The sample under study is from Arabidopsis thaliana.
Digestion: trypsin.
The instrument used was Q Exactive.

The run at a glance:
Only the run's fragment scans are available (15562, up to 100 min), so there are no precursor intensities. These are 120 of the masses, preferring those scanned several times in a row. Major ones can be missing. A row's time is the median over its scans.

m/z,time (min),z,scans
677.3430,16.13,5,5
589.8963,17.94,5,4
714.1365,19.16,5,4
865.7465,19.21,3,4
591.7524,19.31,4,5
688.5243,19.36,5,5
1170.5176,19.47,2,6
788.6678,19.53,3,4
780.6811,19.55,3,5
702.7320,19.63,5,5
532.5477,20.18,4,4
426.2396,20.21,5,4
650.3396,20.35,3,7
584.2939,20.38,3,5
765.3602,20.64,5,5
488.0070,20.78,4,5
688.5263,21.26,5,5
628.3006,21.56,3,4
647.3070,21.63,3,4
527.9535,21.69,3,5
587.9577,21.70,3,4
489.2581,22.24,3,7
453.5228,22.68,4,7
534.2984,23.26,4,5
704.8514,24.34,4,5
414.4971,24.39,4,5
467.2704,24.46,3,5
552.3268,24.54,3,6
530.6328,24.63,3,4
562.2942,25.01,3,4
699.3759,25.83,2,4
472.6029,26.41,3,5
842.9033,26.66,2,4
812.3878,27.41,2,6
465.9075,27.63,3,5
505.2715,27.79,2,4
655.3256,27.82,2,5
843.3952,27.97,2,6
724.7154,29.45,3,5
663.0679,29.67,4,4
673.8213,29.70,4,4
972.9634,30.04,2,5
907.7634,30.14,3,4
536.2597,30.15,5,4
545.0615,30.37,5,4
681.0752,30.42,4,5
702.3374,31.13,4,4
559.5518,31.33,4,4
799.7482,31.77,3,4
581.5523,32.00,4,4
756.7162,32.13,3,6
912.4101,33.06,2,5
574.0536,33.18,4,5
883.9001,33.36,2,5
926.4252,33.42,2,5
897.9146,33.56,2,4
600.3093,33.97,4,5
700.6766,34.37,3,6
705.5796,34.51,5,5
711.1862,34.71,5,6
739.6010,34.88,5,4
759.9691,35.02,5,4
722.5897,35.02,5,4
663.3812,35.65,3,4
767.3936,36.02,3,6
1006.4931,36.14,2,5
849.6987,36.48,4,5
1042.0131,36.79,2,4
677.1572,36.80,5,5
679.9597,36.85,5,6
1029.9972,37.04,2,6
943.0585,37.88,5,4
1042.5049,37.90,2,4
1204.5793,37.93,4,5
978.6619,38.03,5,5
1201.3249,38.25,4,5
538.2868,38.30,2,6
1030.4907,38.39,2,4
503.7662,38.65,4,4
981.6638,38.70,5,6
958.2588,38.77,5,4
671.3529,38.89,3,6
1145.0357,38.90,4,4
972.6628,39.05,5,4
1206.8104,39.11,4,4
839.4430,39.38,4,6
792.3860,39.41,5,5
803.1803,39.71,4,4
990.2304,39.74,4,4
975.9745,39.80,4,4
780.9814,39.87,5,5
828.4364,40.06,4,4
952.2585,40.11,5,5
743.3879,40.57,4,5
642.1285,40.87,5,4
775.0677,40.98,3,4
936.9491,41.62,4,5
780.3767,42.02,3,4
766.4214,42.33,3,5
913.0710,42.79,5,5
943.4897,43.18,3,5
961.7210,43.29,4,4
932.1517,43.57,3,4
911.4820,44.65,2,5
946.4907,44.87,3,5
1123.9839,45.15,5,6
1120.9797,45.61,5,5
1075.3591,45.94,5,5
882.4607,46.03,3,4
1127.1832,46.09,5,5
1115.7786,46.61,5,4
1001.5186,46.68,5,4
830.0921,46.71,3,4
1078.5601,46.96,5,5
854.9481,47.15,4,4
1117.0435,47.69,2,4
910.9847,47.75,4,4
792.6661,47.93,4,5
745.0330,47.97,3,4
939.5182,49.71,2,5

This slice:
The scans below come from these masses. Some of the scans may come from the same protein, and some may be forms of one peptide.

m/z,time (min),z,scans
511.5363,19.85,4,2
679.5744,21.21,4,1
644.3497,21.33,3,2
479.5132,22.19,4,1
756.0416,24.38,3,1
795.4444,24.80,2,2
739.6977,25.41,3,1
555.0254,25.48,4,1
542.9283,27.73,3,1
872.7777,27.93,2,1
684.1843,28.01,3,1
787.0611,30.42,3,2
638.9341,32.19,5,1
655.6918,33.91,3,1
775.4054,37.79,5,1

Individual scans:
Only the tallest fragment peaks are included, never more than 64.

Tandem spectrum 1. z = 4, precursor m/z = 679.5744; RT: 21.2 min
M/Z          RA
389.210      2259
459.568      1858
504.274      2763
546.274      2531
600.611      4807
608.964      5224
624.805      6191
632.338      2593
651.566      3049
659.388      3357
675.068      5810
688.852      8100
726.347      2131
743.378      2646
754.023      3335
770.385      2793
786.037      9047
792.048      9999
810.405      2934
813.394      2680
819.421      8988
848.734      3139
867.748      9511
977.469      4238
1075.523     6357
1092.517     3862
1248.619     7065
Identified fragments:
m/z 659.388: y5
m/z 819.421: y6 +C[Carbamidomethyl]
m/z 977.469: y8 +GT
m/z 1092.517: y9 +D
m/z 1248.619: y11 +GV
m/z 624.805: y11++
m/z 688.852: y12++ +K
m/z 459.568: y12+++
m/z 770.385: y13++ +Y
m/z 546.274: y14+++ +P
m/z 792.048: y20+++
m/z 848.734: y22+++ +GI
m/z 867.748: y23+++ +G
m/z 810.405: y14-NH3++
m/z 675.068: prec-H2O++++
Ranking:
* NGGIDTDKDYPYKGVDGTC[Carbamidomethyl]DQIRK (90%)
Source protein: Cysteine proteinase RD21A (RD21A, P43297)

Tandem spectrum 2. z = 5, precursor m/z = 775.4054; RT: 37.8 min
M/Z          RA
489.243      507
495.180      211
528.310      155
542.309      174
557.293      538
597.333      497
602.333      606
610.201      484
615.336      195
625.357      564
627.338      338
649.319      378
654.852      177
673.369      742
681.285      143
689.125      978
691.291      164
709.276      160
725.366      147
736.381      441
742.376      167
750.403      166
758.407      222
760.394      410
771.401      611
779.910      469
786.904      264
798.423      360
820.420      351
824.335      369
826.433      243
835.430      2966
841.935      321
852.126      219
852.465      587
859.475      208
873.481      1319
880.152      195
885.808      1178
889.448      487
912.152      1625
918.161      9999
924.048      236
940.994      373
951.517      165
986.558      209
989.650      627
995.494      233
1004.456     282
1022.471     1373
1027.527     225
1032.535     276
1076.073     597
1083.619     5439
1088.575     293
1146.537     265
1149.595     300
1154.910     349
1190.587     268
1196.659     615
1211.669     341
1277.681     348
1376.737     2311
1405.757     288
Identified fragments:
m/z 489.243: y5
m/z 602.333: y6 +I
m/z 673.369: y7 +A
m/z 873.481: y9 +SI
m/z 986.558: y10 +I
m/z 1083.619: y11 +P
m/z 542.309: y11++
m/z 1211.669: y12 +Q
m/z 859.475: y17++
m/z 1277.681: y24++
m/z 852.126: y24+++
m/z 885.808: y25+++ +T
m/z 1376.737: y26++ +P
m/z 918.161: y26+++
m/z 1032.535: y29+++ +EDV
m/z 528.310: b5
m/z 615.336: b6 +S
m/z 1022.471: b9 +YED
m/z 597.333: b6-H2O
m/z 760.394: b7-H2O
m/z 889.448: b8-H2O
m/z 1004.456: b9-H2O
m/z 852.465: y24+++ 13C
Ranking:
* VVTIDSYEDVPTYSEESLKKAVAHQPISIAIEAGGR (90%)
Source protein: Cysteine proteinase RD21A (RD21A, P43297)

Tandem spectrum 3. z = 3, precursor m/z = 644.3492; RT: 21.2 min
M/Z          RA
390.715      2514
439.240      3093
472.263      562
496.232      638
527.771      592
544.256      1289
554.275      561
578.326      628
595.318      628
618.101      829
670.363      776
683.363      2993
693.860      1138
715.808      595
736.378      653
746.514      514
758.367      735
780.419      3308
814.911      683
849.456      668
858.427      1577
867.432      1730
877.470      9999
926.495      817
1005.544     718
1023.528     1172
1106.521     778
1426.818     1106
Identified fragments:
m/z 683.363: y6
m/z 780.419: y7 +P
m/z 390.715: y7++
m/z 877.470: y8 +P
m/z 439.240: y8++
m/z 1005.544: y9 +Q
m/z 926.495: b8
Ranking:
* SVKVQQQQQPPPAWPGR (90%)
Source protein: 1-deoxy-D-xylulose 5-phosphate reductoisomerase, chloroplastic (DXR, Q9XFS9)

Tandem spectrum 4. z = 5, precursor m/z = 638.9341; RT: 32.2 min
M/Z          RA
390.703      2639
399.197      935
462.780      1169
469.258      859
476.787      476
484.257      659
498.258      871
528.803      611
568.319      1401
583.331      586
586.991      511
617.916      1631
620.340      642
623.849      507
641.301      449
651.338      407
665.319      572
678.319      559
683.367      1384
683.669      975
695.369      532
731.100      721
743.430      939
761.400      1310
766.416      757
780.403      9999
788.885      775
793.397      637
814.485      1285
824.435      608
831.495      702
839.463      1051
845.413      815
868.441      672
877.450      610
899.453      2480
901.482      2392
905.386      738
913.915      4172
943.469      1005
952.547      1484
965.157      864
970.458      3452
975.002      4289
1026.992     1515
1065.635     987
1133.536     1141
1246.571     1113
Identified fragments:
m/z 469.258: y4
m/z 568.319: y5 +V
m/z 780.403: y7 +PD
m/z 390.703: y7++
m/z 943.469: y8 +Y
m/z 913.915: y16++
m/z 970.458: y17++ +I
m/z 1026.992: y18++ +I
m/z 1133.536: y20++ +NV
m/z 620.340: b17+++
m/z 905.386: y16-NH3++
m/z 498.258: int PVSDV
Ranking:
* LSVPVSDVKNVIIWGNHSSSQYPDVNHAK (90%)
Source protein: Malate dehydrogenase 1, cytoplasmic (MDH1, P93819)

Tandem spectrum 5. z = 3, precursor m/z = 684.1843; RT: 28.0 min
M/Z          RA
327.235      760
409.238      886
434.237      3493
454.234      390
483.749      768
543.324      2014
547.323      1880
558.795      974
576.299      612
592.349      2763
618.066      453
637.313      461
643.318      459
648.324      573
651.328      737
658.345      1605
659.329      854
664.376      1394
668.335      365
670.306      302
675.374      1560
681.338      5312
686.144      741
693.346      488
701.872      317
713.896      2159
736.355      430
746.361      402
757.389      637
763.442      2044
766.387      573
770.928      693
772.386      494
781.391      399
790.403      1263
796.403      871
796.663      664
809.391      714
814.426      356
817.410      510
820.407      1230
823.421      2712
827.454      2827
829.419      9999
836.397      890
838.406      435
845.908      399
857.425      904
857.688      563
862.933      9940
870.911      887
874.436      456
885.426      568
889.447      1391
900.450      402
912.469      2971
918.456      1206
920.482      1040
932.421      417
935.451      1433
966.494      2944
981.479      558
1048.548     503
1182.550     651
Identified fragments: nothing assigned
Ranking: no confident match

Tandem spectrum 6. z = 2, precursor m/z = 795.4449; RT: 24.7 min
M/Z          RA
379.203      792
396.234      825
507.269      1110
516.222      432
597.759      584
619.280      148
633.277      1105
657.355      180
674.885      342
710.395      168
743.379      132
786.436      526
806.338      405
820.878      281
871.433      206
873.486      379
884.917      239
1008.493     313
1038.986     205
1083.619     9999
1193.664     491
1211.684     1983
Relative to scan 2, this peptide measures about 2283.12 Da lighter. Recurring here: scan 2's y9, y11 and y12.
Identified fragments:
m/z 786.436: y8
m/z 873.486: y9 +S
m/z 1083.619: y11 +PI
m/z 1211.684: y12 +Q
m/z 710.395: y14++ +AH
m/z 379.203: b4
m/z 507.269: b5 +Q
m/z 1193.664: y12-H2O
Ranking:
* AVAHQPISIAIEAGGR (90%)
Source protein: Cysteine proteinase RD21A (RD21A, P43297)

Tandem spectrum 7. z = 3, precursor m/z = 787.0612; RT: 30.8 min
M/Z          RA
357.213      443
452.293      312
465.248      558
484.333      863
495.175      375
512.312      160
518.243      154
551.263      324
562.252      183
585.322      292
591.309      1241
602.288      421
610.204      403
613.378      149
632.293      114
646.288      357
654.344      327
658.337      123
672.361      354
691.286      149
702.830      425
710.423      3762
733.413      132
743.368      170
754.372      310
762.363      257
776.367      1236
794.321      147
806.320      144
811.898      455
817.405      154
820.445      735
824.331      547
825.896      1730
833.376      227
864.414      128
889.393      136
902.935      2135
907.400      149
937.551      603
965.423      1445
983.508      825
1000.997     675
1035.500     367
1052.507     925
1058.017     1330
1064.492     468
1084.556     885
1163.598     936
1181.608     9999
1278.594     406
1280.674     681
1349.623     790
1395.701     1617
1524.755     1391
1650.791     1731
Identified fragments:
m/z 733.413: y6
m/z 820.445: y7 +S
m/z 983.508: y8 +Y
m/z 1084.556: y9 +T
m/z 1181.608: y10 +P
m/z 591.309: y10++
m/z 1280.674: y11 +V
m/z 1395.701: y12 +D
m/z 1524.755: y13 +E
m/z 1052.507: y18++
m/z 357.213: b3 +[Carbamidomethyl]-VVT
m/z 585.322: b5 +ID
m/z 672.361: b6 +S
m/z 1163.598: y10-H2O
m/z 754.372: y13-NH3++
m/z 452.293: b4-H2O
m/z 654.344: b6-H2O
m/z 817.405: b7-H2O
m/z 495.175: int DSYE
Ranking:
* [Carbamidomethyl]-VVTIDSYEDVPTYSEESLKK (75%)
Source protein: Cysteine proteinase RD21A (RD21A, P43297), if the peptide is right

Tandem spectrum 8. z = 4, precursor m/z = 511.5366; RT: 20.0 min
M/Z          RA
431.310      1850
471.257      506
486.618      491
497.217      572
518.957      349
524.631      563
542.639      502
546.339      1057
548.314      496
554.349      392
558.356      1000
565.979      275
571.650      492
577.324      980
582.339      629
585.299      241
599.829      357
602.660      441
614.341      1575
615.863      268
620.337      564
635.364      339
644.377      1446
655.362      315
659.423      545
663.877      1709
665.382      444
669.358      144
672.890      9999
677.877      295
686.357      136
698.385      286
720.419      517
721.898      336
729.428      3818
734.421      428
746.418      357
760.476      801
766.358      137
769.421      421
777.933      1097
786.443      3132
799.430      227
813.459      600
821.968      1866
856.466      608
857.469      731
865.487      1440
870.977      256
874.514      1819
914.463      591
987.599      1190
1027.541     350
Identified fragments:
m/z 431.310: y3 +KRK
m/z 546.339: y4 +D
m/z 659.423: y5 +I
m/z 760.476: y6 +T
m/z 874.514: y7 +N
m/z 987.599: y8 +L
m/z 558.356: y9++ +K
m/z 615.863: y10++ +D
m/z 644.377: y11++ +G
m/z 672.890: y12++ +G
m/z 729.428: y13++ +L
m/z 486.618: y13+++
m/z 786.443: y14++ +N
m/z 524.631: y14+++
m/z 821.968: y15++ +A
m/z 548.314: y15+++
m/z 865.487: y16++ +S
m/z 577.324: y16+++
m/z 620.337: y17+++ +E
m/z 870.977: b17++
m/z 635.364: y11-H2O++
m/z 663.877: y12-H2O++
m/z 720.419: y13-H2O++
m/z 777.933: y14-NH3++
m/z 813.459: y15-NH3++
m/z 856.466: y16-H2O++
m/z 471.257: int DKLN
Ranking:
* ALESANLGGDKLNTIDKRK (99%)
Source protein: 3-oxoacyl-[acyl-carrier-protein] synthase I, chloroplastic (KAS1, P52410)

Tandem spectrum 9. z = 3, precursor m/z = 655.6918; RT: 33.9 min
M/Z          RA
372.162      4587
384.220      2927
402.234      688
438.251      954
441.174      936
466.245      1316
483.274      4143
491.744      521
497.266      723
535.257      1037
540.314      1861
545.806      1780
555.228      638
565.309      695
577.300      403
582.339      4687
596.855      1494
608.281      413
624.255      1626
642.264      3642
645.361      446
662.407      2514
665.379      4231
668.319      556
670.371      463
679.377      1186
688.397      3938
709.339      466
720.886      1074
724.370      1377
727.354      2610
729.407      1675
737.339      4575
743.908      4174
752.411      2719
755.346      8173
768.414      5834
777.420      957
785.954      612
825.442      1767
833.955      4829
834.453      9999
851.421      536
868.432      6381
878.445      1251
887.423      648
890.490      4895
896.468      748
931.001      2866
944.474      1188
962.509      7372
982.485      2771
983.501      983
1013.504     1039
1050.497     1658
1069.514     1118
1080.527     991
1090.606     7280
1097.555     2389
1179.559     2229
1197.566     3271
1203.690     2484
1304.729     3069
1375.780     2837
Identified fragments:
m/z 662.407: y5
m/z 777.420: y6 +D
m/z 834.453: y7 +G
m/z 962.509: y8 +Q
m/z 1090.606: y9 +K
m/z 545.806: y9++
m/z 1203.690: y10 +I
m/z 1304.729: y11 +T
m/z 1375.780: y12 +A
m/z 688.397: y12++
m/z 752.411: y13++ +Q
m/z 833.955: y14++ +Y
m/z 890.490: y15++ +L
m/z 679.377: y12-H2O++
m/z 743.908: y13-NH3++
m/z 825.442: y14-NH3++
Ranking:
* NALYQATIKQGDFLLNR (99%)
Source protein: 26S proteasome non-ATPase regulatory subunit 6 homolog (RPN7, Q93Y35)

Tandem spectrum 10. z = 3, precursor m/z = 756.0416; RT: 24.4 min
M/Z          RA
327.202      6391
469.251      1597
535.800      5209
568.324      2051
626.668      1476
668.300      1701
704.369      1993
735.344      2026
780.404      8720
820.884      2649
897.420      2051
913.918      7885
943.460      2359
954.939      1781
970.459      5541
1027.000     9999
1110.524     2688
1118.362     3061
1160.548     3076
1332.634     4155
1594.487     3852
Compared with scan 4, the neutral mass is about 924.53 Da lighter. Recurring here: scan 4's y4, y5, y7, y8, y16++, y17++ and y18++.
Identified fragments:
m/z 469.251: y4
m/z 568.324: y5 +V
m/z 780.404: y7 +PD
m/z 943.460: y8 +Y
m/z 1332.634: y12
m/z 735.344: y13++ +H
m/z 820.884: y15++ +GN
m/z 913.918: y16++ +W
m/z 970.459: y17++ +I
m/z 1027.000: y18++ +I
m/z 327.202: b3 +NVI
Ranking:
* NVIIWGNHSSSQYPDVNHAK (99%)
Source protein: Malate dehydrogenase 1, cytoplasmic (MDH1, P93819)

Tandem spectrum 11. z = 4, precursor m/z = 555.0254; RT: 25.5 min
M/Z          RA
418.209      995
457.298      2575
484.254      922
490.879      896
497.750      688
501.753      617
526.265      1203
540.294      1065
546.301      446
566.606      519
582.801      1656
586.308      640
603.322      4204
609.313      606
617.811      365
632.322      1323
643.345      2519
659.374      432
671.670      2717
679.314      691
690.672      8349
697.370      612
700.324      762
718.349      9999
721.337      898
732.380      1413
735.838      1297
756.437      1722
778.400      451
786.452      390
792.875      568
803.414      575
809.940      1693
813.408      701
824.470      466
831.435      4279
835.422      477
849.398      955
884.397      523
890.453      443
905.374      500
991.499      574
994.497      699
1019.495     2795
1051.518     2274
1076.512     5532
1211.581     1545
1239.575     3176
Identified fragments:
m/z 418.209: y3 +NER
m/z 546.301: y4 +K
m/z 603.322: y5 +G
m/z 718.349: y6 +D
m/z 831.435: y7 +I
m/z 994.497: y8 +Y
m/z 497.750: y8++
m/z 1051.518: y9 +G
m/z 526.265: y9++
m/z 671.670: y18+++
m/z 690.672: y19+++ +G
m/z 849.398: y15-NH3++
Ranking:
* FGGQIRGFSSEGYIDGKNER (99%)
Source protein: 3-oxoacyl-[acyl-carrier-protein] synthase I, chloroplastic (KAS1, P52410)

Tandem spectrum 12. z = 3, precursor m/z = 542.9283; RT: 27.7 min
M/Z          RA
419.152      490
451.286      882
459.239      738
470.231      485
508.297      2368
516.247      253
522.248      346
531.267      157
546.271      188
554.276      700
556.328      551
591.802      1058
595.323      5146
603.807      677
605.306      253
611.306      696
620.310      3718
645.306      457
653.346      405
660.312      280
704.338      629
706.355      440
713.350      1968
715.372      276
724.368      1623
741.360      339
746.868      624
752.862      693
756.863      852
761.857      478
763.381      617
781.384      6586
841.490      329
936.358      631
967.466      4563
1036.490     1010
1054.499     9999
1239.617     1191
Identified fragments:
m/z 508.297: y4
m/z 595.323: y5 +S
m/z 724.368: y6 +E
m/z 781.384: y7 +G
m/z 967.466: y8 +W
m/z 1054.499: y9 +S
m/z 591.802: y10++ +K
m/z 1239.617: y11 +G
m/z 620.310: y11++
m/z 713.350: y12++ +W
m/z 756.863: y13++ +S
m/z 660.312: b6
m/z 706.355: y6-H2O
m/z 763.381: y7-H2O
m/z 1036.490: y9-H2O
m/z 611.306: y11-H2O++
m/z 704.338: y12-H2O++
m/z 459.239: int SWGK
Ranking:
* NSWGKSWGESGYLR (99%)
Source protein: Cysteine proteinase RD21A (RD21A, P43297)

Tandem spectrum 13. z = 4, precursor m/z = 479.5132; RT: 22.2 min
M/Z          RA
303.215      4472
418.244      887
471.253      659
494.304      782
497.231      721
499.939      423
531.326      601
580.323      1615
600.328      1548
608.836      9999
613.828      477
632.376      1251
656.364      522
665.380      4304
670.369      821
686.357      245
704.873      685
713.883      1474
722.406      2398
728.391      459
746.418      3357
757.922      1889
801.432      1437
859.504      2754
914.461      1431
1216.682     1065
Compared with scan 8, the neutral mass is about 128.09 Da lighter. Shifted by that mass: that scan's y3 to 303.215 (y2 here), y4 to 418.244 (y3 here), y5 to 531.326 (y4 here), y6 to 632.376 (y5 here), y7 to 746.418 (y6 here).
Identified fragments:
m/z 303.215: y2 +KR
m/z 418.244: y3 +D
m/z 531.326: y4 +I
m/z 632.376: y5 +T
m/z 746.418: y6 +N
m/z 859.504: y7 +L
m/z 494.304: y8++ +K
m/z 580.323: y10++ +GD
m/z 1216.682: y11 +G
m/z 608.836: y11++
m/z 665.380: y12++ +L
m/z 722.406: y13++ +N
m/z 757.922: y14++ +A
m/z 801.432: y15++ +S
m/z 600.328: y11-NH3++
m/z 713.883: y13-NH3++
Ranking:
* ALESANLGGDKLNTIDKR (99%)
Source protein: 3-oxoacyl-[acyl-carrier-protein] synthase I, chloroplastic (KAS1, P52410)

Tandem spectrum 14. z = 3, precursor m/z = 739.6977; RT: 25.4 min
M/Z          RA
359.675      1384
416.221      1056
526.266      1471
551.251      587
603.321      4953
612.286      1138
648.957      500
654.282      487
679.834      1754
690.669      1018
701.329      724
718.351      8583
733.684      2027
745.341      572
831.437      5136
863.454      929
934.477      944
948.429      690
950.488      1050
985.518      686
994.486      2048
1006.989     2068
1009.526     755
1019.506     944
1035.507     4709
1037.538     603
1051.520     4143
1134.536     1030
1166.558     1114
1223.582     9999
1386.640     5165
The same neutral mass as scan 11, at another charge and at about the same time. Recurring here: that scan's y5, y6, y7, y8, y9, y9++ and y19+++.
Identified fragments:
m/z 603.321: y5
m/z 718.351: y6 +D
m/z 359.675: y6++
m/z 831.437: y7 +I
m/z 416.221: y7++
m/z 994.486: y8 +Y
m/z 1051.520: y9 +G
m/z 526.266: y9++
m/z 1006.989: y18++
m/z 1035.507: y19++ +G
m/z 690.669: y19+++
m/z 863.454: b8
m/z 950.488: b9 +S
m/z 1166.558: b11 +SE
m/z 1223.582: b12 +G
m/z 612.286: b12++
m/z 1386.640: b13 +Y
m/z 701.329: y6-NH3
m/z 1019.506: b10-H2O
m/z 733.684: prec-H2O+++
Ranking:
* FGGQIRGFSSEGYIDGKNER (90%)
Source protein: 3-oxoacyl-[acyl-carrier-protein] synthase I, chloroplastic (KAS1, P52410)

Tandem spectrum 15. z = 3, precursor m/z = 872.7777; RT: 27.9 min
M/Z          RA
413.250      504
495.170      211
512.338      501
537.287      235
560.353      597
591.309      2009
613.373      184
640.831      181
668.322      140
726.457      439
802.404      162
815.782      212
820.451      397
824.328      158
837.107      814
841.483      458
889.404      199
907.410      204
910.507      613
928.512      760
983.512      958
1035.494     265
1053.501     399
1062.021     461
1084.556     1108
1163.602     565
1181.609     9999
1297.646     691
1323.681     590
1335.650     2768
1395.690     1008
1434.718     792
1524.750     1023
Identified fragments:
m/z 820.451: y7
m/z 983.512: y8 +Y
m/z 1084.556: y9 +T
m/z 1181.609: y10 +P
m/z 591.309: y10++
m/z 1395.690: y12 +DV
m/z 1524.750: y13 +E
m/z 413.250: b4
m/z 613.373: b6 +VT
m/z 726.457: b7 +I
m/z 841.483: b8 +D
m/z 928.512: b9 +S
m/z 1335.650: b12 +YED
m/z 668.322: b12++
m/z 1434.718: b13 +V
m/z 1163.602: y10-H2O
m/z 910.507: b9-H2O
m/z 537.287: b10-H2O++
Ranking:
* NAKVVTIDSYEDVPTYSEESLKK via the M+1 peak (99%)
Source protein: Cysteine proteinase RD21A (RD21A, P43297)

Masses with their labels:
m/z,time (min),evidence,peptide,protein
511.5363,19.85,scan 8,ALESANLGGDKLNTIDKRK,KAS1
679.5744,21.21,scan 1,NGGIDTDKDYPYKGVDGTC[Carbamidomethyl]DQIRK,RD21A
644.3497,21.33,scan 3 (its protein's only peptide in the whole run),SVKVQQQQQPPPAWPGR,DXR (rests on one peptide)
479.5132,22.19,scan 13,ALESANLGGDKLNTIDKR,KAS1
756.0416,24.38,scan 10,NVIIWGNHSSSQYPDVNHAK,MDH1
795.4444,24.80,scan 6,AVAHQPISIAIEAGGR,RD21A
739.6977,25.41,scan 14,FGGQIRGFSSEGYIDGKNER,KAS1
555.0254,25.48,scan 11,FGGQIRGFSSEGYIDGKNER,KAS1
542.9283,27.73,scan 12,NSWGKSWGESGYLR,RD21A
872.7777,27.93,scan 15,NAKVVTIDSYEDVPTYSEESLKK via the M+1 peak,RD21A
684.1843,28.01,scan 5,unassigned,-
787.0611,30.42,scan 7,[Carbamidomethyl]-VVTIDSYEDVPTYSEESLKK (uncertain),"RD21A, if the peptide is right"
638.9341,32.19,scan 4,LSVPVSDVKNVIIWGNHSSSQYPDVNHAK,MDH1
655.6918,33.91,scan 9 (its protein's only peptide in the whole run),NALYQATIKQGDFLLNR,RPN7 (rests on one peptide)
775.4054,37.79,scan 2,VVTIDSYEDVPTYSEESLKKAVAHQPISIAIEAGGR,RD21A

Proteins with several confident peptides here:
- Scans 1, 2, 6, 12 and 15: 5 peptides of Cysteine proteinase RD21A (RD21A, P43297). These scans cover residues 215-277 and 317-330 of its 462 residues. Scan 7 may belong here too.
- Scans 4 and 10: 2 peptides of Malate dehydrogenase 1, cytoplasmic (MDH1, P93819). These scans cover residues 172-200 of its 332 residues.
- Scans 8, 11, 13 and 14: 3 peptides of 3-oxoacyl-[acyl-carrier-protein] synthase I, chloroplastic (KAS1, P52410). These scans cover residues 107-126 and 142-160 of its 473 residues.